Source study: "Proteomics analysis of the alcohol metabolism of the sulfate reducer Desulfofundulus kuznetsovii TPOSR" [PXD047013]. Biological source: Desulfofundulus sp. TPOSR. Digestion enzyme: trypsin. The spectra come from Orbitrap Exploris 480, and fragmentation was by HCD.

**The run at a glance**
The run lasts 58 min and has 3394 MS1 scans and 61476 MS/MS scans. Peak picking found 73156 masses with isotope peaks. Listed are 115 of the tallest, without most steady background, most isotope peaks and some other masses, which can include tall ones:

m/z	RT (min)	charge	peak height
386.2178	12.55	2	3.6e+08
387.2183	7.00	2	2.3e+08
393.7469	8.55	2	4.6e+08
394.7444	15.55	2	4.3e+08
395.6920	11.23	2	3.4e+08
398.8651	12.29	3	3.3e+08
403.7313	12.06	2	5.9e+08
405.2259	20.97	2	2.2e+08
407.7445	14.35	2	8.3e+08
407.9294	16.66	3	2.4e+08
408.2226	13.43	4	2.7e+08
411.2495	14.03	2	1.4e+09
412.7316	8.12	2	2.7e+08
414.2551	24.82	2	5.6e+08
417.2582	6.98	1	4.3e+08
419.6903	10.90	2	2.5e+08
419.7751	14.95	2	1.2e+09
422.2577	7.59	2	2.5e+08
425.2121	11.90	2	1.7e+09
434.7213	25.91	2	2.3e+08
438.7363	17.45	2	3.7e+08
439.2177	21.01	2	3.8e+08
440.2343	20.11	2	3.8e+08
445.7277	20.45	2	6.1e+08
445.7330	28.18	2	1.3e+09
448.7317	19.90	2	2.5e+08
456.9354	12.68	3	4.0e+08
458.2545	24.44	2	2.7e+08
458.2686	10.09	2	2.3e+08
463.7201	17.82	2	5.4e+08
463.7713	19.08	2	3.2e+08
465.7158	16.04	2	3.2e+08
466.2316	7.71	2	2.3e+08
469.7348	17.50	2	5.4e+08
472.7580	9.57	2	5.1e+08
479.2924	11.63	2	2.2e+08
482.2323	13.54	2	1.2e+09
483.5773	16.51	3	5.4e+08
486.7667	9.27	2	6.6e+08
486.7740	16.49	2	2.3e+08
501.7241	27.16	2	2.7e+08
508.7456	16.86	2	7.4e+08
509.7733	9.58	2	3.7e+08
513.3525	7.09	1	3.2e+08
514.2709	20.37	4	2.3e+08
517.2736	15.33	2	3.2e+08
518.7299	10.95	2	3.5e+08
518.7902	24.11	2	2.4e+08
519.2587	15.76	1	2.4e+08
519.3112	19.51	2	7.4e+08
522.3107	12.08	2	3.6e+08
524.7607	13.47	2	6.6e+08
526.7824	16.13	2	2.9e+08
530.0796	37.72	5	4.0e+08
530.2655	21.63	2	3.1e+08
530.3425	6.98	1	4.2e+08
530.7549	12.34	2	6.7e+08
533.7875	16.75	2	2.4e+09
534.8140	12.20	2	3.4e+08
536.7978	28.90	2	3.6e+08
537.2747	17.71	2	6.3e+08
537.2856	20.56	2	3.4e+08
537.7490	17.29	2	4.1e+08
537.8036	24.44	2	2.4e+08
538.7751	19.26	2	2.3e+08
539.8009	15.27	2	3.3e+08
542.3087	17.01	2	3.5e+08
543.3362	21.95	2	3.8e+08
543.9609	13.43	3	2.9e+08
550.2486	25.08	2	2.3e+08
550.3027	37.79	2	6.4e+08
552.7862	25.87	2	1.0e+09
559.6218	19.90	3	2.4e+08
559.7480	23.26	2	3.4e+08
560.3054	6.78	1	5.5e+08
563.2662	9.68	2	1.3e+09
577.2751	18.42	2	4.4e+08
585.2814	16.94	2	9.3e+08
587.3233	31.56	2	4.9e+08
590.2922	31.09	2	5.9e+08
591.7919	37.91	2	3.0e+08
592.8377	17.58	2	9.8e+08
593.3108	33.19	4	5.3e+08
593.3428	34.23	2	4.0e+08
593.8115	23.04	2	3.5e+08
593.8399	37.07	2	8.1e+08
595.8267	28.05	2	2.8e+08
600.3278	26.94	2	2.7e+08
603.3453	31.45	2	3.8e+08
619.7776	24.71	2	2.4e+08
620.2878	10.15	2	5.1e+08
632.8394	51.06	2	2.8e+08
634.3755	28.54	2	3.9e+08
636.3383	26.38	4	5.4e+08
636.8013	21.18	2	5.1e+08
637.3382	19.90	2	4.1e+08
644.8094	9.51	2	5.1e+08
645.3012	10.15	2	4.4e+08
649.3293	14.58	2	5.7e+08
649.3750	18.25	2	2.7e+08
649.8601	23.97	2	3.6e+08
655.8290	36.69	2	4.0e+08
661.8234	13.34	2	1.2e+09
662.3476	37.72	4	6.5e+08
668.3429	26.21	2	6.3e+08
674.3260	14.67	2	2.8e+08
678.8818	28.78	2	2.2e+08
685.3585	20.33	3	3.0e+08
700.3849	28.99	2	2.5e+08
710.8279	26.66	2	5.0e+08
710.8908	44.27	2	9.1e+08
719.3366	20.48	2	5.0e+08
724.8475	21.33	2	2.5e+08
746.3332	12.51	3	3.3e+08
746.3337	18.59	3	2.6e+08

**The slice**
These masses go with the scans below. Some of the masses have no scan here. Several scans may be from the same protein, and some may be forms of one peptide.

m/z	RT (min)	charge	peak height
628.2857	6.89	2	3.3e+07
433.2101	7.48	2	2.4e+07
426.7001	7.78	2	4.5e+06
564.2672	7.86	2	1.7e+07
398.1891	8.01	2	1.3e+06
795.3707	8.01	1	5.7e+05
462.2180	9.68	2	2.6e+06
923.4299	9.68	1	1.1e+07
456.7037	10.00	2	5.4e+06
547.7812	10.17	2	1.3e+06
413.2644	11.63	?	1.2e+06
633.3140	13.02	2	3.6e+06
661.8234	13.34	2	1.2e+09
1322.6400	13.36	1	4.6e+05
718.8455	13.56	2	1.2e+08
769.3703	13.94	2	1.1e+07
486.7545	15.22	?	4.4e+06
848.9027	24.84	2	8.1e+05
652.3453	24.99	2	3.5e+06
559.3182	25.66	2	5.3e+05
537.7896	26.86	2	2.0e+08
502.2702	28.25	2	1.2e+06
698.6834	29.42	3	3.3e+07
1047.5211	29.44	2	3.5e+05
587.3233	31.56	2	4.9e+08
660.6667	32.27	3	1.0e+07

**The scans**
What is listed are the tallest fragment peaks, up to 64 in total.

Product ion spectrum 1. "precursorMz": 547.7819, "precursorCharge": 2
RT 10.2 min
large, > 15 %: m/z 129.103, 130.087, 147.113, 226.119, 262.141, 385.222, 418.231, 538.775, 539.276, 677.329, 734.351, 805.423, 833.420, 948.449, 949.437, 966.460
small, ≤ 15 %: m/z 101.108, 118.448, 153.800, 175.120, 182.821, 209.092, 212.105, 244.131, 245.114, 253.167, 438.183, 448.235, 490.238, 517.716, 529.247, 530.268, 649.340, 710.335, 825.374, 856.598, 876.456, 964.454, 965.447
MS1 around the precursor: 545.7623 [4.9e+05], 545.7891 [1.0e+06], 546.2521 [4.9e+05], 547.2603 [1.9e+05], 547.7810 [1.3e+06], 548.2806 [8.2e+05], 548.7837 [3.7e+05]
Fragment matches: 147.113 [y1], 262.141 [y2], 418.231 [y4], 710.335 [y6], 825.374 [y7], 385.222 [b3], 677.329 [b5], 734.351 [b6], 833.420 [b7], 948.449 [b8], 129.103 [y1-H2O], 130.087 [y1-NH3], 244.131 [y2-H2O], 245.114 [y2-NH3], 253.167 [b2-NH3], 805.423 [a7], 538.775 [prec-H2O^2+], 101.108 [imm K], 539.276 [prec-H2O^2+ isotope]
Likeliest peptide: IRDYEGVDK - 99%
Protein: Iron-containing alcohol dehydrogenase (GFC01_00315, A0A6N7IMC2, Desulfofundulus thermobenzoicus)

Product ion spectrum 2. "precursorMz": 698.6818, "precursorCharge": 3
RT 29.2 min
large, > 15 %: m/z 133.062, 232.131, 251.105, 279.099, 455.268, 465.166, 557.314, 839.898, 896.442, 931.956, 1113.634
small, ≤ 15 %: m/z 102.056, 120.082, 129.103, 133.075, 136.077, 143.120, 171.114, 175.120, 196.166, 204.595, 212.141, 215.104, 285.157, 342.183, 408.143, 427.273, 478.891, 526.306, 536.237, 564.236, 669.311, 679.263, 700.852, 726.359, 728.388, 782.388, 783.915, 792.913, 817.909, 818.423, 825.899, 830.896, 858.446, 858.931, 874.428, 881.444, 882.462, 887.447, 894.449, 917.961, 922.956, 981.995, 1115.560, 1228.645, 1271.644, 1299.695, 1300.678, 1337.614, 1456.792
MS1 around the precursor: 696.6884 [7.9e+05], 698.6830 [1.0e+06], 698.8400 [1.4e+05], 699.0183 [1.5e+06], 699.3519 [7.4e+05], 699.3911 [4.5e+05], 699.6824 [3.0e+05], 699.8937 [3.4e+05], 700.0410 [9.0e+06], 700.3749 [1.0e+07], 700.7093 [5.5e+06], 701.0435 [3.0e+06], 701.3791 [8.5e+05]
Fragment matches: 133.062 [y1], 232.131 [y2], 557.314 [y10^2+], 279.099 [b2], 408.143 [b3], 465.166 [b4], 564.236 [b5], 679.263 [b6], 1337.614 [b12], 669.311 [b12^2+], 839.898 [b15^2+], 896.442 [b16^2+], 931.956 [b17^2+], 215.104 [y2-NH3], 285.157 [y3-H2O], 830.896 [b15-H2O^2+], 922.956 [b17-H2O^2+], 251.105 [a2], 536.237 [a5], 143.120 [int(AV-CO)], 171.114 [int(AV)], 342.183 [int(PPF)], 455.268 [int(PPFI)], 526.306 [int(PPFIA)], 102.056 [imm E], 120.082 [imm F], 136.077 [imm Y]
Likeliest peptide: DYEGVDKSSKPMPPFIAVN - 99%
Protein: Iron-containing alcohol dehydrogenase (GFC01_00315, A0A6N7IMC2, Desulfofundulus thermobenzoicus)

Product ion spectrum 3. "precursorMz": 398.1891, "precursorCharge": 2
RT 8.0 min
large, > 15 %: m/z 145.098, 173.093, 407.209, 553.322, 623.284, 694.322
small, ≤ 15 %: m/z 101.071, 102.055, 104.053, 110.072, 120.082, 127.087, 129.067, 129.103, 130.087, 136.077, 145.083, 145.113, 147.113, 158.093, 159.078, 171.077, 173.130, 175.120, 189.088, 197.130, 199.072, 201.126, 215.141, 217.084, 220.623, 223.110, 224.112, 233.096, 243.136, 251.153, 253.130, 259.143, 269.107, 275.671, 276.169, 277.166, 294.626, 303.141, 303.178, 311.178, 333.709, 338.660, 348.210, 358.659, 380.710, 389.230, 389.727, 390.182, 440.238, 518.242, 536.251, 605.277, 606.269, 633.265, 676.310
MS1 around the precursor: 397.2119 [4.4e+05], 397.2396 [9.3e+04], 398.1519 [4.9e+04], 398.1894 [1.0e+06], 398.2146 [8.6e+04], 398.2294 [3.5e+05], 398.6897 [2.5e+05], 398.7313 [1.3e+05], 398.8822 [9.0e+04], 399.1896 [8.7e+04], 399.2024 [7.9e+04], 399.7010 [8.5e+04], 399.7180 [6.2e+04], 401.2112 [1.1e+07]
Fragment matches: 175.120 [y1], 276.169 [y2], 407.209 [y3], 536.251 [y4], 623.284 [y5], 694.322 [y6], 173.093 [b2], 158.093 [y1-NH3], 259.143 [y2-NH3], 390.182 [y3-NH3], 518.242 [y4-H2O], 605.277 [y5-H2O], 303.141 [y5-H2O^2+], 676.310 [y6-H2O], 338.660 [y6-H2O^2+], 145.098 [a2], 159.078 [int(AS)], 189.088 [int(SE-CO)], 199.072 [int(SE-H2O)], 217.084 [int(SE)], 233.096 [int(MT)], 102.055 [imm E], 104.053 [imm M]
Likeliest peptide: TASEMTR - 99%
Protein: Iron-containing alcohol dehydrogenase (GFC01_00315, A0A6N7IMC2, Desulfofundulus thermobenzoicus)

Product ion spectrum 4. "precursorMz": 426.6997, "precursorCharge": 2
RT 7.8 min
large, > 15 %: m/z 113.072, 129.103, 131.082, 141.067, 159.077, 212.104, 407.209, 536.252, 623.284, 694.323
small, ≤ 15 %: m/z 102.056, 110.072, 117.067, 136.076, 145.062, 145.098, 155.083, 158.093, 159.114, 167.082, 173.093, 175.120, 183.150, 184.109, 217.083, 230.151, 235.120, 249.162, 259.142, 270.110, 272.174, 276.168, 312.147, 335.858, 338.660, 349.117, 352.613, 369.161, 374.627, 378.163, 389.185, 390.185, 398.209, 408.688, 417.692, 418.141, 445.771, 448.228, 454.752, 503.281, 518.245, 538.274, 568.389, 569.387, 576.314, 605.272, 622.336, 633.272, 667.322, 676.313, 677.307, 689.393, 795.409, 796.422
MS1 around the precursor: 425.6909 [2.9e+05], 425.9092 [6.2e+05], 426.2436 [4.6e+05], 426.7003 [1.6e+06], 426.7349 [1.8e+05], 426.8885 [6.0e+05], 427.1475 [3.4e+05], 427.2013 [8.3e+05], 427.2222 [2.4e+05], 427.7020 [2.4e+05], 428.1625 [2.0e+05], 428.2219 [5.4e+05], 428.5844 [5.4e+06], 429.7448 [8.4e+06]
Relative to scan 3, the neutral mass is about 57.02 Da heavier. Shared peaks include that scan's y1, y2, y3, y4, y5 and y6.
Fragment matches: 175.120 [y1], 276.168 [y2], 407.209 [y3], 536.252 [y4], 623.284 [y5], 312.147 [y5^2+], 694.323 [y6], 159.077 [b2], 158.093 [y1-NH3], 259.142 [y2-NH3], 390.185 [y3-NH3], 518.245 [y4-H2O], 605.272 [y5-H2O], 676.313 [y6-H2O], 338.660 [y6-H2O^2+], 389.185 [y7-H2O^2+], 141.067 [b2-H2O], 212.104 [b3-H2O], 131.082 [a2], 417.692 [prec-H2O^2+], 145.098 [int(TA-CO)], 155.083 [int(TA-H2O)], 173.093 [int(TA)], 217.083 [int(SE)], 102.056 [imm E]
Likeliest peptide: GTASEMTR - 99%
Protein: Iron-containing alcohol dehydrogenase (GFC01_00315, A0A6N7IMC2, Desulfofundulus thermobenzoicus)

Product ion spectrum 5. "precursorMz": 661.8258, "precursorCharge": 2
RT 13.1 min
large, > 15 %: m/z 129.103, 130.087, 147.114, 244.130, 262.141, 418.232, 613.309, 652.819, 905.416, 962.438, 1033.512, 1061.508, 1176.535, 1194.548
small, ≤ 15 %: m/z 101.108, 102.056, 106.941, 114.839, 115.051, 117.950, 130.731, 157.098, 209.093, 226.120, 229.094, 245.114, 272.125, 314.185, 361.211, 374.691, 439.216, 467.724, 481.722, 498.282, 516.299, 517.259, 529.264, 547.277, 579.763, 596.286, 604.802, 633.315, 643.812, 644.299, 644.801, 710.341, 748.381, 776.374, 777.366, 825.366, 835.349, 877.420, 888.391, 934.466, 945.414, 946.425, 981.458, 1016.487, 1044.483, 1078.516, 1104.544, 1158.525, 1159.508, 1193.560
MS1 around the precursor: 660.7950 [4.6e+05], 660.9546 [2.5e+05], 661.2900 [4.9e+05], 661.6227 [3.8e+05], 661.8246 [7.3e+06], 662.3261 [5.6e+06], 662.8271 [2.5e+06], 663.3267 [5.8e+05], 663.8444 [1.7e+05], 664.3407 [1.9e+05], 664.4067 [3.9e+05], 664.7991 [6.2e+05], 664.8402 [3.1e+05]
Relative to scan 1, the neutral mass is about 228.09 Da heavier. Recurring here: scan 1's y1, y2, y4, y6 and y7. Shifted by that mass: scan 1's b3 to 613.309 (b6 here), b5 to 905.416 (b8 here), b6 to 962.438 (b9 here), b7 to 1061.508 (b10 here), b8 to 1176.535 (b11 here).
Fragment matches: 147.114 [y1], 262.141 [y2], 361.211 [y3], 418.232 [y4], 547.277 [y5], 710.341 [y6], 825.366 [y7], 604.802 [y10^2+], 633.315 [y11^2+], 115.051 [b2], 229.094 [b3], 498.282 [b5], 613.309 [b6], 776.374 [b7], 905.416 [b8], 962.438 [b9], 481.722 [b9^2+], 1061.508 [b10], 1176.535 [b11], 129.103 [y1-H2O], 130.087 [y1-NH3], 244.130 [y2-H2O], 245.114 [y2-NH3], 529.264 [y5-H2O], 596.286 [b6-NH3], 888.391 [b8-NH3], 945.414 [b9-NH3], 1044.483 [b10-NH3], 1158.525 [b11-H2O], 1159.508 [b11-NH3], 579.763 [b11-H2O^2+], 748.381 [a7], 877.420 [a8], 1033.512 [a10], 652.819 [prec-H2O^2+], 157.098 [int(GV)], 272.125 [int(GVD)], 101.108 [imm K], 102.056 [imm E], 946.425 [b9-NH3 isotope]
Likeliest peptide: GGNIRDYEGVDK - 99%
Protein: Iron-containing alcohol dehydrogenase (GFC01_00315, A0A6N7IMC2, Desulfofundulus thermobenzoicus)

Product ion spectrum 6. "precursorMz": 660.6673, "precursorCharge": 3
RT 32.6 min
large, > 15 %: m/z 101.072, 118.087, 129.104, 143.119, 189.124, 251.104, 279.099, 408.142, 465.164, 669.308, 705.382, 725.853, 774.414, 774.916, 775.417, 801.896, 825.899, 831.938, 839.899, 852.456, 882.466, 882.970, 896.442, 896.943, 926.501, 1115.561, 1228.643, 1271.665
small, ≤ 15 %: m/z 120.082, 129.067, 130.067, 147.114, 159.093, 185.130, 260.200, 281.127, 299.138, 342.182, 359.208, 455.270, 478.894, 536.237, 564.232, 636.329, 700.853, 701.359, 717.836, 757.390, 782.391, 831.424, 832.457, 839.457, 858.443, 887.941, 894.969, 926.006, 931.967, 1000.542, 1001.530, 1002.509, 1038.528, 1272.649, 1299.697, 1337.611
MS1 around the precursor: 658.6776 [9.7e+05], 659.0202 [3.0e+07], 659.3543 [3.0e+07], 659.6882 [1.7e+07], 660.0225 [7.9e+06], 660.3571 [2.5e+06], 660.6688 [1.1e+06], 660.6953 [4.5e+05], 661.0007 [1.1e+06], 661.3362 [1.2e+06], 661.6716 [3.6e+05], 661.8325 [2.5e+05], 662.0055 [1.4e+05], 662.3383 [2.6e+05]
Relative to scan 2, this peptide measures about 114.04 Da lighter. The peaks in common include that scan's b3, b4, b5, b12, b12^2+, b15^2+, b16^2+ and b17^2+. Moved by the same mass: that scan's y2 to 118.087 (y1 here).
Fragment matches: 118.087 [y1], 189.124 [y2], 279.099 [b2], 408.142 [b3], 465.164 [b4], 564.232 [b5], 1337.611 [b12], 669.308 [b12^2+], 717.836 [b13^2+], 839.899 [b15^2+], 896.442 [b16^2+], 931.967 [b17^2+], 251.104 [a2], 536.237 [a5], 342.182 [int(PPF)], 455.270 [int(PPFI)], 120.082 [imm F], 896.943 [b16^2+ isotope]
Likeliest peptide: DYEGVDKSSKPMPPFIAV - 99%
Protein: Iron-containing alcohol dehydrogenase (GFC01_00315, A0A6N7IMC2, Desulfofundulus thermobenzoicus)

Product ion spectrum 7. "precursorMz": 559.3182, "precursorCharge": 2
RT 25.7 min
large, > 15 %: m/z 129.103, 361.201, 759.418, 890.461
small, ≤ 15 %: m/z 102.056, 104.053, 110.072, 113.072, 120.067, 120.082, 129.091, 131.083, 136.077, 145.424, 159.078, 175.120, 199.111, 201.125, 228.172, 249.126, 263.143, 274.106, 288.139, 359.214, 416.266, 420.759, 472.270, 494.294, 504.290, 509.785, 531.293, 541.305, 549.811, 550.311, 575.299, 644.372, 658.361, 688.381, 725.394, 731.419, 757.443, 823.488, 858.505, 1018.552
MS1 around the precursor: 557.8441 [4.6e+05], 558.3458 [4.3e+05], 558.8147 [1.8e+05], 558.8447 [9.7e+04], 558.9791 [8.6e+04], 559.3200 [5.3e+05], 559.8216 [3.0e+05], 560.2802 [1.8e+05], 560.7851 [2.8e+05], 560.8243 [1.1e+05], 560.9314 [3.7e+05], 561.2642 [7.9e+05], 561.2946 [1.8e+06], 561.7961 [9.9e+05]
Fragment matches: 175.120 [y1], 361.201 [y2], 575.299 [y4], 688.381 [y5], 759.418 [y6], 890.461 [y7], 1018.552 [y8], 509.785 [y8^2+], 228.172 [b2], 359.214 [b3], 757.443 [b7], 550.311 [prec-H2O^2+], 104.053 [imm M]
Likeliest peptide: VKMAIVDWR - 99%
Protein: Iron-containing alcohol dehydrogenase (GFC01_00315, A0A6N7IMC2, Desulfofundulus thermobenzoicus)

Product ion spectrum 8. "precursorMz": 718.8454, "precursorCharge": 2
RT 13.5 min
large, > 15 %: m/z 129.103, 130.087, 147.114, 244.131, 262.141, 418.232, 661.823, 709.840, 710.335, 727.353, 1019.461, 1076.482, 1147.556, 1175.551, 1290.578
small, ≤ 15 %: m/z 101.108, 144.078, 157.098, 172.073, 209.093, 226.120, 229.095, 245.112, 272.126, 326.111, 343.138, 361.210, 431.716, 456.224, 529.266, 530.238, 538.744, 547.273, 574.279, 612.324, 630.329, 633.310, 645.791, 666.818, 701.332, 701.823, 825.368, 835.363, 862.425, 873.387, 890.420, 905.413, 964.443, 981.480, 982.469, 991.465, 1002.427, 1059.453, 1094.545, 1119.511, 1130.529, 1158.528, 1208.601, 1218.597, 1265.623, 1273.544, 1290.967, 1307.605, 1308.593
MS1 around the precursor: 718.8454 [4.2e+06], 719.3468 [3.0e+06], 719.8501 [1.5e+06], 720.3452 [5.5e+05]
Against scan 5, the neutral mass is about 114.04 Da heavier. Shared peaks include that scan's y1, y2, y3, y4, y5, y6, y7 and y11^2+. Shifted by that mass: that scan's b2 to 229.095 (b3 here), b3 to 343.138 (b4 here), b5 to 612.324 (b6 here), b6 to 727.353 (b7 here), b7 to 890.420 (b8 here).
Fragment matches: 147.114 [y1], 262.141 [y2], 361.210 [y3], 418.232 [y4], 547.273 [y5], 710.335 [y6], 825.368 [y7], 1094.545 [y9], 1208.601 [y10], 1265.623 [y11], 633.310 [y11^2+], 661.823 [y12^2+], 172.073 [b2], 229.095 [b3], 343.138 [b4], 456.224 [b5], 612.324 [b6], 727.353 [b7], 890.420 [b8], 1019.461 [b9], 1076.482 [b10], 538.744 [b10^2+], 1175.551 [b11], 1290.578 [b12], 645.791 [b12^2+], 129.103 [y1-H2O], 130.087 [y1-NH3], 244.131 [y2-H2O], 245.112 [y2-NH3], 529.266 [y5-H2O], 964.443 [y8-NH3], 326.111 [b4-NH3], 873.387 [b8-NH3], 1002.427 [b9-NH3], 1059.453 [b10-NH3], 1158.528 [b11-NH3], 1273.544 [b12-NH3], 144.078 [a2], 862.425 [a8], 991.465 [a9], 1147.556 [a11], 709.840 [prec-H2O^2+], 157.098 [int(GV)], 272.126 [int(GVD)], 101.108 [imm K]
Likeliest peptide: NGGNIRDYEGVDK - 99%
Protein: Iron-containing alcohol dehydrogenase (GFC01_00315, A0A6N7IMC2, Desulfofundulus thermobenzoicus)

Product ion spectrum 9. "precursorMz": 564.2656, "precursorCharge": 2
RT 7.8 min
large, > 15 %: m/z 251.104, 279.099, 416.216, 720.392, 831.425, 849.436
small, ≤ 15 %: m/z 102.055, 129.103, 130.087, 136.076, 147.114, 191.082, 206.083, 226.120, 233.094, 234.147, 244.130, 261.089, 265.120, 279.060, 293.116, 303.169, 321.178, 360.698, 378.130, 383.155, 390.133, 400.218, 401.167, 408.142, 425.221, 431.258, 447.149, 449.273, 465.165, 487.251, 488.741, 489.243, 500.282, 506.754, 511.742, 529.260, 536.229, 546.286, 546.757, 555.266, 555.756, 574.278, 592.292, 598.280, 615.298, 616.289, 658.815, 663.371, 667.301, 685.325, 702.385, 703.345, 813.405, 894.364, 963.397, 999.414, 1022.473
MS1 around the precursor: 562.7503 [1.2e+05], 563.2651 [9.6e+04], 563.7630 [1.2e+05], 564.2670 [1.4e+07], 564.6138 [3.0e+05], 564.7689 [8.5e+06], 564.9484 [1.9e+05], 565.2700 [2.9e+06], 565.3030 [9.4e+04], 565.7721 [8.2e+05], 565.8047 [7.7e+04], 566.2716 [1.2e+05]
Against scan 6, the neutral mass is about 852.46 Da lighter. Shared peaks include that scan's b2, b3 and b4.
Fragment matches: 147.114 [y1], 234.147 [y2], 321.178 [y3], 449.273 [y4], 663.371 [y6], 720.392 [y7], 360.698 [y7^2+], 849.436 [y8], 425.221 [y8^2+], 506.754 [y9^2+], 279.099 [b2], 408.142 [b3], 465.165 [b4], 129.103 [y1-H2O], 130.087 [y1-NH3], 303.169 [y3-H2O], 546.286 [y5-H2O], 702.385 [y7-H2O], 831.425 [y8-H2O], 416.216 [y8-H2O^2+], 261.089 [b2-H2O], 390.133 [b3-H2O], 447.149 [b4-H2O], 251.104 [a2], 555.266 [prec-H2O^2+], 555.756 [prec-NH3^2+], 244.130 [int(DK)], 265.120 [int(YE-CO)], 293.116 [int(YE)], 401.167 [int(EGVD)], 102.055 [imm E], 136.076 [imm Y]
Likeliest peptide: DYEGVDKSSK - 99%
Protein: Iron-containing alcohol dehydrogenase (GFC01_00315, A0A6N7IMC2, Desulfofundulus thermobenzoicus)

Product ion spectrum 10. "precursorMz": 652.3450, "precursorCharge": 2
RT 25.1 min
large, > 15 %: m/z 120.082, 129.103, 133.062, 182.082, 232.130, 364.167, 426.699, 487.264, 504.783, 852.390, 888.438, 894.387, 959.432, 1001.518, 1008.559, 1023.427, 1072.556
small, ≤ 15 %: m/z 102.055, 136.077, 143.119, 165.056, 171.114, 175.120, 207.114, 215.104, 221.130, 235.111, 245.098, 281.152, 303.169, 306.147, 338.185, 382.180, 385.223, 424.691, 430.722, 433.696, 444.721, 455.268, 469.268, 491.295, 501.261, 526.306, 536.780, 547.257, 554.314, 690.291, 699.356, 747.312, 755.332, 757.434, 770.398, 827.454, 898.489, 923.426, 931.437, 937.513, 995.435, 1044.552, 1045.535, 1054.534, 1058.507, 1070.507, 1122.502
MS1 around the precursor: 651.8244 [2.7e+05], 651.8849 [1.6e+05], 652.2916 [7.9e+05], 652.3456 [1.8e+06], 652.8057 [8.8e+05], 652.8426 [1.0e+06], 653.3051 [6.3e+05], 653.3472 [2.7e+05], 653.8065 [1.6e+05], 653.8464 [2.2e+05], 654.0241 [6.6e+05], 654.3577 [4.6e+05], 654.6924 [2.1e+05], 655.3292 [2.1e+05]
Compared with scan 2, the neutral mass is about 790.35 Da lighter. The peaks in common include scan 2's y1 and y2. Moved by the same mass, divided by the ion's charge: scan 2's b12 to 547.257 (b5 here), b15^2+ to 444.721 (b8^2+ here), b16^2+ to 501.261 (b9^2+ here), b17^2+ to 536.780 (b10^2+ here).
Fragment matches: 133.062 [y1], 232.130 [y2], 757.434 [y7], 303.169 [b3], 547.257 [b5], 888.438 [b8], 444.721 [b8^2+], 1001.518 [b9], 501.261 [b9^2+], 1072.556 [b10], 536.780 [b10^2+], 215.104 [y2-NH3], 1008.559 [b10-CH4SO], 455.268 [int(PPFI)], 526.306 [int(PPFIA)], 699.356 [int(PM[Oxidation]PPFI)], 120.082 [imm F]
Likeliest peptide: SSKPM[Oxidation]PPFIAVN - 99%
Protein: Iron-containing alcohol dehydrogenase (GFC01_00315, A0A6N7IMC2, Desulfofundulus thermobenzoicus)

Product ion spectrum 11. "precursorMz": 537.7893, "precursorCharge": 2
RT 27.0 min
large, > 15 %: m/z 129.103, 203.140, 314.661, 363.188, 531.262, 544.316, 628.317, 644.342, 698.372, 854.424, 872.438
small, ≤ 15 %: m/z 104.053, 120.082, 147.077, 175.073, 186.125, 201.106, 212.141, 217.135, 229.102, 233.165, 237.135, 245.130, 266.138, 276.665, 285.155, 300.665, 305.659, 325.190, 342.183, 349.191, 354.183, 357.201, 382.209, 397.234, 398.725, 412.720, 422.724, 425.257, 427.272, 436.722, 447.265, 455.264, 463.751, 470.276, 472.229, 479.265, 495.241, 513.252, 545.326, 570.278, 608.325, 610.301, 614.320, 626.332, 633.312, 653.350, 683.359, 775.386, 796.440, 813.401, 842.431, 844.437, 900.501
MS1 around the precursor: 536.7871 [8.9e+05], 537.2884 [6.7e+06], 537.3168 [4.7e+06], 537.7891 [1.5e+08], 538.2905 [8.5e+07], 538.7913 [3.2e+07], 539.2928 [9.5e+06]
Fragment matches: 203.140 [y2], 447.265 [y4], 544.316 [y5], 900.501 [y8], 175.073 [b2], 531.262 [b5], 266.138 [b5^2+], 628.317 [b6], 314.661 [b6^2+], 363.188 [b7^2+], 872.438 [b8], 436.722 [b8^2+], 285.155 [b3-H2O], 382.209 [b4-H2O], 513.252 [b5-H2O], 610.301 [b6-H2O], 305.659 [b6-H2O^2+], 354.183 [b7-H2O^2+], 854.424 [b8-H2O], 147.077 [a2], 844.437 [a8], 201.106 [int(PM-CO)], 217.135 [int(PF-CO)], 229.102 [int(PM)], 245.130 [int(PF)], 342.183 [int(PPF)], 570.278 [int(PMPPF)], 683.359 [int(PMPPFI)], 104.053 [imm M], 120.082 [imm F]
Likeliest peptide: SSKPMPPFIA - 98%
Protein: Iron-containing alcohol dehydrogenase (GFC01_00315, A0A6N7IMC2, Desulfofundulus thermobenzoicus)

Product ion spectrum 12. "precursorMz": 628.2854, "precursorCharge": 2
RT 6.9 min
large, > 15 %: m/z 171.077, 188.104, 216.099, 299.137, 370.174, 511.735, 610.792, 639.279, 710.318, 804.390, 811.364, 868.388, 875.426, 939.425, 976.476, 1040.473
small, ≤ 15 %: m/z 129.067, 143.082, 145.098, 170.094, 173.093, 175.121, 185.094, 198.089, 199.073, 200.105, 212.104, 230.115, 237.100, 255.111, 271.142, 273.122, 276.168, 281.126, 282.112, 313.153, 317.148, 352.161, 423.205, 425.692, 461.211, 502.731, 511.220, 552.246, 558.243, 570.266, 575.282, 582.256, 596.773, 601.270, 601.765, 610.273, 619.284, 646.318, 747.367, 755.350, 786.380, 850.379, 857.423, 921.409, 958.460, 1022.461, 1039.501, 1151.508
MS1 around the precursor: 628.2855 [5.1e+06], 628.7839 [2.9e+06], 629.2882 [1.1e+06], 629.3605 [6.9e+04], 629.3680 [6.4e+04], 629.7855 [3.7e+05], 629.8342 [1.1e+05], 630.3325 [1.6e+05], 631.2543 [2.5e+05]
Compared with scan 4, the neutral mass is about 403.17 Da heavier. Shared peaks include that scan's y1 and y2. Shifted by that mass: that scan's y4 to 939.425 (y9 here).
Fragment matches: 175.121 [y1], 276.168 [y2], 423.205 [y3], 552.246 [y4], 639.279 [y5], 710.318 [y6], 811.364 [y7], 868.388 [y8], 939.425 [y9], 1040.473 [y10], 216.099 [b2], 317.148 [b3], 575.282 [y5-CH4SO], 646.318 [y6-CH4SO], 747.367 [y7-CH4SO], 804.390 [y8-CH4SO], 850.379 [y8-H2O], 425.692 [y8-H2O^2+], 875.426 [y9-CH4SO], 921.409 [y9-H2O], 461.211 [y9-H2O^2+], 976.476 [y10-CH4SO], 1022.461 [y10-H2O], 511.735 [y10-H2O^2+], 198.089 [b2-H2O], 199.073 [b2-NH3], 299.137 [b3-H2O], 370.174 [b4-H2O], 188.104 [a2], 619.284 [prec-H2O^2+], 129.067 [int(AG)], 145.098 [int(TA-CO)], 173.093 [int(TA)], 212.104 [int(TAG-H2O)], 230.115 [int(TAG)]
Likeliest peptide: NTTAGTASEM[Oxidation]TR - 99%
Protein: Iron-containing alcohol dehydrogenase (GFC01_00315, A0A6N7IMC2, Desulfofundulus thermobenzoicus)

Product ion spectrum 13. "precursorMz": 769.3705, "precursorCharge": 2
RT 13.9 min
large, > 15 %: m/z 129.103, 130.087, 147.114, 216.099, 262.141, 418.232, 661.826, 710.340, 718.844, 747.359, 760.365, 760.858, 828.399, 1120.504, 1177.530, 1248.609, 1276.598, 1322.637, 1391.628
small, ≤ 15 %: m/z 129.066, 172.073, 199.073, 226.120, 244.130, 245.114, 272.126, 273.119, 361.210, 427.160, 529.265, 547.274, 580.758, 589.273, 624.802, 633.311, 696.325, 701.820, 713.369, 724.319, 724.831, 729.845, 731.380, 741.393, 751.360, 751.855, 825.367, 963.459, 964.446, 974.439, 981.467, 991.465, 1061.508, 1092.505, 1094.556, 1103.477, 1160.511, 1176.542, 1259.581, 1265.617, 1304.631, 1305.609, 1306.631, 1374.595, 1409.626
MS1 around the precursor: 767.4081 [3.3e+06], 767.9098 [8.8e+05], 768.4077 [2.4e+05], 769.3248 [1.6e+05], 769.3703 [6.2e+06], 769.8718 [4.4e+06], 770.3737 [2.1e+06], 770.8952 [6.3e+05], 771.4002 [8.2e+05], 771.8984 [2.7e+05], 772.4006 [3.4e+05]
Compared with scan 8, the neutral mass is about 101.05 Da heavier. Shared peaks include that scan's y4, y5, y6, y7, y9, y11, y11^2+ and y12^2+. Moved by the same mass: that scan's b2 to 273.119 (b3 here), b6 to 713.369 (b7 here), b7 to 828.399 (b8 here), b8 to 991.465 (b9 here), b9 to 1120.504 (b10 here).
Fragment matches: 147.114 [y1], 262.141 [y2], 361.210 [y3], 418.232 [y4], 547.274 [y5], 710.340 [y6], 825.367 [y7], 981.467 [y8], 1094.556 [y9], 1265.617 [y11], 633.311 [y11^2+], 1322.637 [y12], 661.826 [y12^2+], 718.844 [y13^2+], 216.099 [b2], 273.119 [b3], 713.369 [b7], 828.399 [b8], 991.465 [b9], 1120.504 [b10], 1177.530 [b11], 589.273 [b11^2+], 1276.598 [b12], 1391.628 [b13], 129.103 [y1-H2O], 130.087 [y1-NH3], 244.130 [y2-H2O], 245.114 [y2-NH3], 529.265 [y5-H2O], 963.459 [y8-H2O], 964.446 [y8-NH3], 624.802 [y11-NH3^2+], 1304.631 [y12-H2O], 1305.609 [y12-NH3], 199.073 [b2-NH3], 427.160 [b5-NH3], 974.439 [b9-NH3], 1103.477 [b10-NH3], 1160.511 [b11-NH3], 580.758 [b11-NH3^2+], 1259.581 [b12-NH3], 1374.595 [b13-NH3], 1092.505 [a10], 1248.609 [a12], 760.365 [prec-H2O^2+], 760.858 [prec-NH3^2+], 172.073 [int(NG)], 272.126 [int(GVD)]
Likeliest peptide: TNGGNIRDYEGVDK - 99%
Protein: Iron-containing alcohol dehydrogenase (GFC01_00315, A0A6N7IMC2, Desulfofundulus thermobenzoicus)

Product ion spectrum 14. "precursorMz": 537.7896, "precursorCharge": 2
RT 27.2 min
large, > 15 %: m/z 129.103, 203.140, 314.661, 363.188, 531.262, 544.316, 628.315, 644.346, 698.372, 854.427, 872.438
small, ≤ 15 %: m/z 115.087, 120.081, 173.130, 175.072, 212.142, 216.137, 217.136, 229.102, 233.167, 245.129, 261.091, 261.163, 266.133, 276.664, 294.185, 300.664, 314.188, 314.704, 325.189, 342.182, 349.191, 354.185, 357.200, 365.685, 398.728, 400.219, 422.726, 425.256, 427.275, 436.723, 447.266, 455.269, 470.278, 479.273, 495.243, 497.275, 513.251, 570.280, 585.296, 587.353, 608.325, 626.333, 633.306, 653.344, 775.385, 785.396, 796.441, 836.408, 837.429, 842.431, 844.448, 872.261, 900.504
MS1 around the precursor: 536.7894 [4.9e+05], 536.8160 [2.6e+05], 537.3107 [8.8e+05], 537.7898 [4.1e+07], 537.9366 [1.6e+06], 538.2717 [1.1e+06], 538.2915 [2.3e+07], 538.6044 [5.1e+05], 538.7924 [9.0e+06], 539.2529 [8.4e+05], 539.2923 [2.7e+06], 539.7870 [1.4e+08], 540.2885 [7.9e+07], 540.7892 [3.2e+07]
The same precursor as scan 11 and at about the same time. Shared peaks include that scan's b6^2+, b7^2+, b8, b8^2+, y2, y4, y5 and y8.
Fragment matches: 203.140 [y2], 447.266 [y4], 544.316 [y5], 900.504 [y8], 175.072 [b2], 400.219 [b4], 531.262 [b5], 266.133 [b5^2+], 628.315 [b6], 314.661 [b6^2+], 363.188 [b7^2+], 872.438 [b8], 436.723 [b8^2+], 513.251 [b5-H2O], 354.185 [b7-H2O^2+], 854.427 [b8-H2O], 844.448 [a8], 216.137 [int(SK)], 217.136 [int(PF-CO)], 229.102 [int(PM)], 233.167 [int(FI-CO)], 245.129 [int(PF)], 261.163 [int(FI)], 342.182 [int(PPF)], 357.200 [int(KPM)], 455.269 [int(PPFI)], 570.280 [int(PMPPF)], 120.081 [imm F]
Likeliest peptide: SSKPMPPFIA - 99%
Protein: Iron-containing alcohol dehydrogenase (GFC01_00315, A0A6N7IMC2, Desulfofundulus thermobenzoicus)

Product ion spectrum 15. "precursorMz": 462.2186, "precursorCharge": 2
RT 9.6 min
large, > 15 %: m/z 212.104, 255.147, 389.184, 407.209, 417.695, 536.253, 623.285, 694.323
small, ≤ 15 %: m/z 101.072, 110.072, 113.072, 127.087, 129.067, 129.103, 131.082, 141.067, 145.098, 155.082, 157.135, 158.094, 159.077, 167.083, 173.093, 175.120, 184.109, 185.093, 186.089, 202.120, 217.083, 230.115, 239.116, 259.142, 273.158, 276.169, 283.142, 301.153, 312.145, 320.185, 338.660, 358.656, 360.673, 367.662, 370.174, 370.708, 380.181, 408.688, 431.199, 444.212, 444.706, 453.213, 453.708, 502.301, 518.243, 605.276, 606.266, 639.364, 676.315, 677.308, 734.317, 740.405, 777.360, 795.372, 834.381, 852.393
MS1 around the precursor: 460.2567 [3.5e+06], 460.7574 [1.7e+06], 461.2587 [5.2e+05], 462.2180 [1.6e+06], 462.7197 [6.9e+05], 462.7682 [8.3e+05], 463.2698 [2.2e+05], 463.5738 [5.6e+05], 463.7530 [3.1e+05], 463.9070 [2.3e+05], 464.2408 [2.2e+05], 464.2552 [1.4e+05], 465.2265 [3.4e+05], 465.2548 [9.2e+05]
Relative to scan 4, this peptide measures about 71.04 Da heavier. Shared peaks include that scan's y1, y2, y3, y4, y5, y5^2+ and y6. Moved by the same mass: that scan's b2 to 230.115 (b3 here).
Fragment matches: 175.120 [y1], 276.169 [y2], 407.209 [y3], 536.253 [y4], 623.285 [y5], 312.145 [y5^2+], 694.323 [y6], 795.372 [y7], 852.393 [y8], 129.067 [b2], 230.115 [b3], 301.153 [b4], 158.094 [y1-NH3], 259.142 [y2-NH3], 518.243 [y4-H2O], 605.276 [y5-H2O], 676.315 [y6-H2O], 338.660 [y6-H2O^2+], 777.360 [y7-H2O], 389.184 [y7-H2O^2+], 834.381 [y8-H2O], 417.695 [y8-H2O^2+], 212.104 [b3-H2O], 283.142 [b4-H2O], 370.174 [b5-H2O], 101.072 [a2], 202.120 [a3], 273.158 [a4], 453.213 [prec-H2O^2+], 453.708 [prec-NH3^2+], 131.082 [int(GT-CO)], 141.067 [int(GT-H2O)], 145.098 [int(TA-CO)], 155.082 [int(TA-H2O)], 159.077 [int(GT)], 173.093 [int(TA)], 217.083 [int(SE)]
Likeliest peptide: AGTASEMTR - 99%
Protein: Iron-containing alcohol dehydrogenase (GFC01_00315, A0A6N7IMC2, Desulfofundulus thermobenzoicus)

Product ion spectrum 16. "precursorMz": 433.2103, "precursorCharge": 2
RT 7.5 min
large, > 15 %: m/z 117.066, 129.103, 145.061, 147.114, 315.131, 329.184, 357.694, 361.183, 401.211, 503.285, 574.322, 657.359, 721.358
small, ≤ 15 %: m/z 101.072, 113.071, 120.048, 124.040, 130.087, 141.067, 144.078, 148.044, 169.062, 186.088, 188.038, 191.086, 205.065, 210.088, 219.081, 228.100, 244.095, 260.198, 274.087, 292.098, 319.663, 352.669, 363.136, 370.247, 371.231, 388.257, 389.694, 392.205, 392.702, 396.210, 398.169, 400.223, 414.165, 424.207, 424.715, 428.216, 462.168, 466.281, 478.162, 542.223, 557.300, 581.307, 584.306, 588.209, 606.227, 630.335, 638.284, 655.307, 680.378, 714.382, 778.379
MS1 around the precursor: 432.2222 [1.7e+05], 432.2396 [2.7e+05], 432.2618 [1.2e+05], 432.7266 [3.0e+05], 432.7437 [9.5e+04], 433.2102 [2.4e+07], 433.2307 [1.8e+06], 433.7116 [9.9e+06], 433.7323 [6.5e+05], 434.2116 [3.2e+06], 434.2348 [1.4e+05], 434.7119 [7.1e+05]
Fragment matches: 147.114 [y1], 260.198 [y2], 388.257 [y3], 503.285 [y4], 574.322 [y5], 721.358 [y6], 361.183 [y6^2+], 778.379 [y7], 389.694 [y7^2+], 145.061 [b2], 292.098 [b3], 363.136 [b4], 478.162 [b5], 606.227 [b6], 129.103 [y1-H2O], 130.087 [y1-NH3], 370.247 [y3-H2O], 371.231 [y3-NH3], 557.300 [y5-NH3], 657.359 [y6-CH4SO], 329.184 [y6-CH4SO^2+], 352.669 [y6-NH3^2+], 714.382 [y7-CH4SO], 357.694 [y7-CH4SO^2+], 228.100 [b3-CH4SO], 274.087 [b3-H2O], 414.165 [b5-CH4SO], 542.223 [b6-CH4SO], 588.209 [b6-H2O], 655.307 [b7-CH4SO], 117.066 [a2], 401.211 [prec-CH4SO^2+], 424.207 [prec-H2O^2+], 191.086 [int(M[Oxidation]A-CO)], 205.065 [int(GM[Oxidation])], 219.081 [int(M[Oxidation]A)], 244.095 [int(DQ)], 315.131 [int(ADQ)], 428.216 [int(ADQI)], 462.168 [int(M[Oxidation]ADQ)], 101.072 [imm Q]
Likeliest peptide: SGM[Oxidation]ADQIK - 99%
Protein: Iron-containing alcohol dehydrogenase (GFC01_00315, A0A6N7IMC2, Desulfofundulus thermobenzoicus)

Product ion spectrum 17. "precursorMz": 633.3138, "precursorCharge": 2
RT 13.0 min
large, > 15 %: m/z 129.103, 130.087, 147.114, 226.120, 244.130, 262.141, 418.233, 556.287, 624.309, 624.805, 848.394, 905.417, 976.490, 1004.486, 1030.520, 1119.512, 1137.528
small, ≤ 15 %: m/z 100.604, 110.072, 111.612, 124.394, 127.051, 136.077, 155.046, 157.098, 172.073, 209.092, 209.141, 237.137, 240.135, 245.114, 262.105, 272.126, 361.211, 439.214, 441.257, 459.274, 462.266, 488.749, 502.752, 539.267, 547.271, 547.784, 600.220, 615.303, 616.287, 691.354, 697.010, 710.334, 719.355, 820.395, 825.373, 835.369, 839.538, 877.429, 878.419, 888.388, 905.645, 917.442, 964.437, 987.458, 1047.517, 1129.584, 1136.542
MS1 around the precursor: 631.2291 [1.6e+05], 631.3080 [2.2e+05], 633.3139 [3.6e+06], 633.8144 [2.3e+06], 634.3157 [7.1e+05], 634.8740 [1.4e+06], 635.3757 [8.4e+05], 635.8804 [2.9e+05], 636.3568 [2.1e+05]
Against scan 5, this peptide measures about 57.02 Da lighter. Recurring here: that scan's y1, y2, y3, y4, y5, y6 and y7. Moved by the same mass: scan 5's b3 to 172.073 (b2 here), b5 to 441.257 (b4 here), b6 to 556.287 (b5 here), b7 to 719.355 (b6 here), b8 to 848.394 (b7 here).
Fragment matches: 147.114 [y1], 262.141 [y2], 361.211 [y3], 418.233 [y4], 547.271 [y5], 710.334 [y6], 825.373 [y7], 547.784 [y9^2+], 172.073 [b2], 441.257 [b4], 556.287 [b5], 719.355 [b6], 848.394 [b7], 905.417 [b8], 1004.486 [b9], 502.752 [b9^2+], 1119.512 [b10], 129.103 [y1-H2O], 130.087 [y1-NH3], 244.130 [y2-H2O], 245.114 [y2-NH3], 964.437 [y8-NH3], 155.046 [b2-NH3], 539.267 [b5-NH3], 888.388 [b8-NH3], 987.458 [b9-NH3], 691.354 [a6], 820.395 [a7], 976.490 [a9], 624.309 [prec-H2O^2+], 624.805 [prec-NH3^2+], 157.098 [int(GV)], 272.126 [int(GVD)], 136.077 [imm Y]
Likeliest peptide: GNIRDYEGVDK - 99%
Protein: Iron-containing alcohol dehydrogenase (GFC01_00315, A0A6N7IMC2, Desulfofundulus thermobenzoicus)

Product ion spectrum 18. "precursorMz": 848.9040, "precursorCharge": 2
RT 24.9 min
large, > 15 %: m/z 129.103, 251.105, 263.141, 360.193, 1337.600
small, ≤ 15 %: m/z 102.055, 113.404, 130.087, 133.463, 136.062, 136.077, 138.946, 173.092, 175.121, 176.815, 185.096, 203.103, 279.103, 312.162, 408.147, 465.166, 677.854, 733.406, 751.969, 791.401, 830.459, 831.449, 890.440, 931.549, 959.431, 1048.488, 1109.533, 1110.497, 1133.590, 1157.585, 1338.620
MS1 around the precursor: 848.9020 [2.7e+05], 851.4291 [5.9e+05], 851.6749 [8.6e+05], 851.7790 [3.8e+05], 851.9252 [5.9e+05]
Relative to scan 6, the neutral mass is about 283.19 Da lighter. Recurring here: scan 6's b2, b3, b4 and b12.
Fragment matches: 263.141 [y2], 360.193 [y3], 890.440 [y8], 1133.590 [y10], 791.401 [y14^2+], 279.103 [b2], 408.147 [b3], 465.166 [b4], 1109.533 [b10], 1337.600 [b12], 251.105 [a2], 102.055 [imm E], 136.077 [imm Y]
Likeliest peptide: DYEGVDKSSKPMPPF - 99%
Protein: Iron-containing alcohol dehydrogenase (GFC01_00315, A0A6N7IMC2, Desulfofundulus thermobenzoicus)

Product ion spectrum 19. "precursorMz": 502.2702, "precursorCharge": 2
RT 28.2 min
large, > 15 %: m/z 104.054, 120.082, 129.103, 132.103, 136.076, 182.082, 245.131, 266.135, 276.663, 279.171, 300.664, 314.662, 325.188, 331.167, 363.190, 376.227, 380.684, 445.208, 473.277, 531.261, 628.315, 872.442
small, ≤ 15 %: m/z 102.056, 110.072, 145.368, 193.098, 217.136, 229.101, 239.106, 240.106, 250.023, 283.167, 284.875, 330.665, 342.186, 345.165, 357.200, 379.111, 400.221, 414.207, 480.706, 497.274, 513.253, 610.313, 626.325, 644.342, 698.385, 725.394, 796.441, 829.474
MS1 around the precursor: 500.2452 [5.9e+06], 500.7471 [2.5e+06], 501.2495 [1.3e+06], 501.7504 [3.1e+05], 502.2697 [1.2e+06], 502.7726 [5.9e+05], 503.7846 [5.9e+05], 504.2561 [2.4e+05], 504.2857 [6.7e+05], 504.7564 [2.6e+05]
Relative to scan 11, the neutral mass is about 71.04 Da lighter. Shared peaks include that scan's b5, b5^2+, b6, b6^2+, b7^2+ and b8. Shifted by that mass: that scan's y2 to 132.103 (y1 here), y4 to 376.227 (y3 here), y5 to 473.277 (y4 here), y8 to 829.474 (y7 here).
Fragment matches: 132.103 [y1], 279.171 [y2], 376.227 [y3], 473.277 [y4], 829.474 [y7], 400.221 [b4], 531.261 [b5], 266.135 [b5^2+], 628.315 [b6], 314.662 [b6^2+], 363.190 [b7^2+], 872.442 [b8], 513.253 [b5-H2O], 610.313 [b6-H2O], 217.136 [int(PF-CO)], 229.101 [int(PM)], 245.131 [int(PF)], 342.186 [int(PPF)], 357.200 [int(KPM)], 104.054 [imm M], 120.082 [imm F]
Likeliest peptide: SSKPMPPFI - 99%
Protein: Iron-containing alcohol dehydrogenase (GFC01_00315, A0A6N7IMC2, Desulfofundulus thermobenzoicus)

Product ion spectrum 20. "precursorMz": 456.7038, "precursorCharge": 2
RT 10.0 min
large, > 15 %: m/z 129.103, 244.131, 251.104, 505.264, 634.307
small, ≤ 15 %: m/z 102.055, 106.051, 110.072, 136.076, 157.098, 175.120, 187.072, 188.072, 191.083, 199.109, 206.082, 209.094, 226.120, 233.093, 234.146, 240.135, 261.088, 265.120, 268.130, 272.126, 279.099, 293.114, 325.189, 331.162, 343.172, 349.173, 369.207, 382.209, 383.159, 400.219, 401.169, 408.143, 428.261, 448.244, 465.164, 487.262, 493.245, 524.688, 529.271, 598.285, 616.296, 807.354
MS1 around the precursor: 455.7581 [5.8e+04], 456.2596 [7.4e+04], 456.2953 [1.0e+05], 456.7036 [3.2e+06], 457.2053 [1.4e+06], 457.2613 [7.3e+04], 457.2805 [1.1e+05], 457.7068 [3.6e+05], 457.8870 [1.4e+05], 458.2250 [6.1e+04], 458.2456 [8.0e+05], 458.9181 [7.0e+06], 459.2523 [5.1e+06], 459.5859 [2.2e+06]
Compared with scan 9, this peptide measures about 215.12 Da lighter. The peaks in common include scan 9's b2, b3 and b4. Shifted by that mass: scan 9's y3 to 106.051 (y1 here), y4 to 234.146 (y2 here), y6 to 448.244 (y4 here), y7 to 505.264 (y5 here), y8 to 634.307 (y6 here).
Fragment matches: 106.051 [y1], 234.146 [y2], 349.173 [y3], 448.244 [y4], 505.264 [y5], 634.307 [y6], 279.099 [b2], 408.143 [b3], 465.164 [b4], 807.354 [b7], 331.162 [y3-H2O], 244.131 [y5-H2O^2+], 616.296 [y6-H2O], 261.088 [b2-H2O], 251.104 [a2], 129.103 [int(GV-CO)], 157.098 [int(GV)], 187.072 [int(EG)], 265.120 [int(YE-CO)], 272.126 [int(GVD)], 293.114 [int(YE)], 400.219 [int(GVDK)], 401.169 [int(EGVD)], 102.055 [imm E], 136.076 [imm Y]
Likeliest peptide: DYEGVDKS - 99%
Protein: Iron-containing alcohol dehydrogenase (GFC01_00315, A0A6N7IMC2, Desulfofundulus thermobenzoicus)

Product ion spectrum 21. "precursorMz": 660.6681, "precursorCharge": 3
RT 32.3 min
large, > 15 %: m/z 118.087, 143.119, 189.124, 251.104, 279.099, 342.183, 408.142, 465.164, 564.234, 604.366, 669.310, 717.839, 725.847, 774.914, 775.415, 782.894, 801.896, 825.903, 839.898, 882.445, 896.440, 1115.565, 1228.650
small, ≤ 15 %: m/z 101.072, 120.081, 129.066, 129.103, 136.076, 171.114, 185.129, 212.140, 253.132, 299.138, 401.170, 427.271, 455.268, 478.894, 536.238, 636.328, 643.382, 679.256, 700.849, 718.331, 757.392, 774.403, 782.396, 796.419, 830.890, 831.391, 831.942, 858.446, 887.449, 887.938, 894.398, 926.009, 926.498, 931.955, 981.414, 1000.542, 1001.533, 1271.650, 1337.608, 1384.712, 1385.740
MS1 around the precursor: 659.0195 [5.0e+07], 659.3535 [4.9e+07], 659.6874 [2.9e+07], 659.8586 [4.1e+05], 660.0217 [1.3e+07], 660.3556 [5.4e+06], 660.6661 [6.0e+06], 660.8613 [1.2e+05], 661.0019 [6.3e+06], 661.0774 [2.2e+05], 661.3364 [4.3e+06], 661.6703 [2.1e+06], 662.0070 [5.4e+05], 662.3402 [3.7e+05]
Same precursor as scan 6 and at about the same time. Recurring here: that scan's b12, b12^2+, b13^2+, b15^2+, b16^2+, b17^2+, y1 and y2.
Fragment matches: 118.087 [y1], 189.124 [y2], 643.382 [y6], 279.099 [b2], 408.142 [b3], 465.164 [b4], 564.234 [b5], 679.256 [b6], 894.398 [b8], 981.414 [b9], 1337.608 [b12], 669.310 [b12^2+], 717.839 [b13^2+], 839.898 [b15^2+], 896.440 [b16^2+], 931.955 [b17^2+], 171.114 [y2-H2O], 830.890 [b15-H2O^2+], 831.391 [b15-NH3^2+], 887.938 [b16-NH3^2+], 251.104 [a2], 536.238 [a5], 185.129 [int(IA)], 342.183 [int(PPF)], 401.170 [int(EGVD)], 455.268 [int(PPFI)], 120.081 [imm F], 136.076 [imm Y]
Likeliest peptide: DYEGVDKSSKPMPPFIAV - 99%
Protein: Iron-containing alcohol dehydrogenase (GFC01_00315, A0A6N7IMC2, Desulfofundulus thermobenzoicus)

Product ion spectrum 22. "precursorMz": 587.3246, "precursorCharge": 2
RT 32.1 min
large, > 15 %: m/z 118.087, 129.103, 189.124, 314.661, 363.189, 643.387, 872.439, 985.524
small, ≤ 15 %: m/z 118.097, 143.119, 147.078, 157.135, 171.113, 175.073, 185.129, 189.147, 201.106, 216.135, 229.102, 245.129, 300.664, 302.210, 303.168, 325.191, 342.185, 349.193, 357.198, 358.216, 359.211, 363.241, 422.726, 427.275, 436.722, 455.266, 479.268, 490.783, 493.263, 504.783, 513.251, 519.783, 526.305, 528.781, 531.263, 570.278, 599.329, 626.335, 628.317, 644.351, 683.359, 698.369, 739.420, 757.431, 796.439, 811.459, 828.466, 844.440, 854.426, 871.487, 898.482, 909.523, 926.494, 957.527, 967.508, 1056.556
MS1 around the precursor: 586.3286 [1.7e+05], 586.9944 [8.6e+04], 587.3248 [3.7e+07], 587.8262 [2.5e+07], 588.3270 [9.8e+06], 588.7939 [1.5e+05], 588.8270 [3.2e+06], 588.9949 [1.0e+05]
Compared with scan 14, the neutral mass is about 99.07 Da heavier. Shared peaks include scan 14's b2, b5, b6, b6^2+, b7^2+, b8 and b8^2+. Shifted by that mass: that scan's y2 to 302.210 (y3 here), y5 to 643.387 (y6 here).
Fragment matches: 118.087 [y1], 189.124 [y2], 302.210 [y3], 643.387 [y6], 871.487 [y8], 175.073 [b2], 303.168 [b3], 531.263 [b5], 628.317 [b6], 314.661 [b6^2+], 363.189 [b7^2+], 872.439 [b8], 436.722 [b8^2+], 985.524 [b9], 493.263 [b9^2+], 1056.556 [b10], 528.781 [b10^2+], 171.113 [y2-H2O], 513.251 [b5-H2O], 854.426 [b8-H2O], 967.508 [b9-H2O], 519.783 [b10-H2O^2+], 147.078 [a2], 844.440 [a8], 957.527 [a9], 157.135 [int(IA-CO)], 185.129 [int(IA)], 201.106 [int(PM-CO)], 216.135 [int(SK)], 229.102 [int(PM)], 245.129 [int(PF)], 342.185 [int(PPF)], 357.198 [int(KPM)], 358.216 [int(PFI)], 455.266 [int(PPFI)], 526.305 [int(PPFIA)], 570.278 [int(PMPPF)], 683.359 [int(PMPPFI)]
Likeliest peptide: SSKPMPPFIAV - 99%
Protein: Iron-containing alcohol dehydrogenase (GFC01_00315, A0A6N7IMC2, Desulfofundulus thermobenzoicus)

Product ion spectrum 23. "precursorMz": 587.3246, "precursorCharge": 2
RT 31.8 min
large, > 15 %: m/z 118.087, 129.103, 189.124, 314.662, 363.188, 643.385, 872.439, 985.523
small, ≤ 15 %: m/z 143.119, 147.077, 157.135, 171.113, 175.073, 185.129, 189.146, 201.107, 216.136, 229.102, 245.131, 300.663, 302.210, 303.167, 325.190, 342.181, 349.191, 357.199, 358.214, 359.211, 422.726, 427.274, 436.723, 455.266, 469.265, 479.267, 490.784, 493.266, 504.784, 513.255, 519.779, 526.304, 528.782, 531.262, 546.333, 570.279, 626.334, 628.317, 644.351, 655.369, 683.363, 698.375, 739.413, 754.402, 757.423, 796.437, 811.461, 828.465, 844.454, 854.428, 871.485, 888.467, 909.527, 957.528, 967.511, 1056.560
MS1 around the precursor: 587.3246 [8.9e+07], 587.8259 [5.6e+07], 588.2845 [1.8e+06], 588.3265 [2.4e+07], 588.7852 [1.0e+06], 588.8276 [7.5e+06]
The same precursor as scan 22 and at about the same time. The peaks in common include scan 22's b9^2+, b10, b10^2+, y1, y2, y3, y6 and y8.
Fragment matches: 118.087 [y1], 189.124 [y2], 302.210 [y3], 546.333 [y5], 643.385 [y6], 871.485 [y8], 175.073 [b2], 303.167 [b3], 531.262 [b5], 628.317 [b6], 314.662 [b6^2+], 363.188 [b7^2+], 872.439 [b8], 436.723 [b8^2+], 985.523 [b9], 493.266 [b9^2+], 1056.560 [b10], 528.782 [b10^2+], 171.113 [y2-H2O], 513.255 [b5-H2O], 854.428 [b8-H2O], 967.511 [b9-H2O], 519.779 [b10-H2O^2+], 147.077 [a2], 957.528 [a9], 157.135 [int(IA-CO)], 185.129 [int(IA)], 201.107 [int(PM-CO)], 216.136 [int(SK)], 229.102 [int(PM)], 245.131 [int(PF)], 342.181 [int(PPF)], 357.199 [int(KPM)], 358.214 [int(PFI)], 455.266 [int(PPFI)], 526.304 [int(PPFIA)], 570.279 [int(PMPPF)], 683.363 [int(PMPPFI)]
Likeliest peptide: SSKPMPPFIAV - 99%
Protein: Iron-containing alcohol dehydrogenase (GFC01_00315, A0A6N7IMC2, Desulfofundulus thermobenzoicus)

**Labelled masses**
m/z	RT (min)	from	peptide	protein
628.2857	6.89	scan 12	NTTAGTASEM[Oxidation]TR	Iron-containing alcohol dehydrogenase (A0A6N7IMC2)
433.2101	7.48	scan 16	SGM[Oxidation]ADQIK	Iron-containing alcohol dehydrogenase (A0A6N7IMC2)
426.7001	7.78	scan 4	GTASEMTR	Iron-containing alcohol dehydrogenase (A0A6N7IMC2)
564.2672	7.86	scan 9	DYEGVDKSSK	Iron-containing alcohol dehydrogenase (A0A6N7IMC2)
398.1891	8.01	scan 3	TASEMTR	Iron-containing alcohol dehydrogenase (A0A6N7IMC2)
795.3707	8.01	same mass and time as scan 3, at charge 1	TASEMTR	Iron-containing alcohol dehydrogenase (A0A6N7IMC2)
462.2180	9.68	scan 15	AGTASEMTR	Iron-containing alcohol dehydrogenase (A0A6N7IMC2)
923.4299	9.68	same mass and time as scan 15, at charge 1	AGTASEMTR	Iron-containing alcohol dehydrogenase (A0A6N7IMC2)
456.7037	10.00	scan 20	DYEGVDKS	Iron-containing alcohol dehydrogenase (A0A6N7IMC2)
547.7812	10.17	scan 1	IRDYEGVDK	Iron-containing alcohol dehydrogenase (A0A6N7IMC2)
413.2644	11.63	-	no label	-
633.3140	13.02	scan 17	GNIRDYEGVDK	Iron-containing alcohol dehydrogenase (A0A6N7IMC2)
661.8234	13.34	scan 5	GGNIRDYEGVDK	Iron-containing alcohol dehydrogenase (A0A6N7IMC2)
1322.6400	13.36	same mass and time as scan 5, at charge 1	GGNIRDYEGVDK	Iron-containing alcohol dehydrogenase (A0A6N7IMC2)
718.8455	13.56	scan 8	NGGNIRDYEGVDK	Iron-containing alcohol dehydrogenase (A0A6N7IMC2)
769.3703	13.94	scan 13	TNGGNIRDYEGVDK	Iron-containing alcohol dehydrogenase (A0A6N7IMC2)
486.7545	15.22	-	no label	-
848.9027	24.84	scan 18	DYEGVDKSSKPMPPF	Iron-containing alcohol dehydrogenase (A0A6N7IMC2)
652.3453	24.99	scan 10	SSKPM[Oxidation]PPFIAVN	Iron-containing alcohol dehydrogenase (A0A6N7IMC2)
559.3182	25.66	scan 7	VKMAIVDWR	Iron-containing alcohol dehydrogenase (A0A6N7IMC2)
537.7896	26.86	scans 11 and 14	SSKPMPPFIA	Iron-containing alcohol dehydrogenase (A0A6N7IMC2)
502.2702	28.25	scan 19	SSKPMPPFI	Iron-containing alcohol dehydrogenase (A0A6N7IMC2)
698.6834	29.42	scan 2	DYEGVDKSSKPMPPFIAVN	Iron-containing alcohol dehydrogenase (A0A6N7IMC2)
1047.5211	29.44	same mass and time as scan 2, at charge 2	DYEGVDKSSKPMPPFIAVN	Iron-containing alcohol dehydrogenase (A0A6N7IMC2)
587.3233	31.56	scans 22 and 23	SSKPMPPFIAV	Iron-containing alcohol dehydrogenase (A0A6N7IMC2)
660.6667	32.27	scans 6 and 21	DYEGVDKSSKPMPPFIAV	Iron-containing alcohol dehydrogenase (A0A6N7IMC2)

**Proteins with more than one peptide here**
- Scans 1, 2, 3, 4, 5, 6, 7, 8, 9, 10, 11, 12, 13, 14, 15, 16, 17, 18, 19, 20, 21, 22 and 23: 20 peptides of Iron-containing alcohol dehydrogenase (GFC01_00315, A0A6N7IMC2, Desulfofundulus thermobenzoicus). These scans cover residues 49-56, 116-152 and 163-171 of its 387 residues.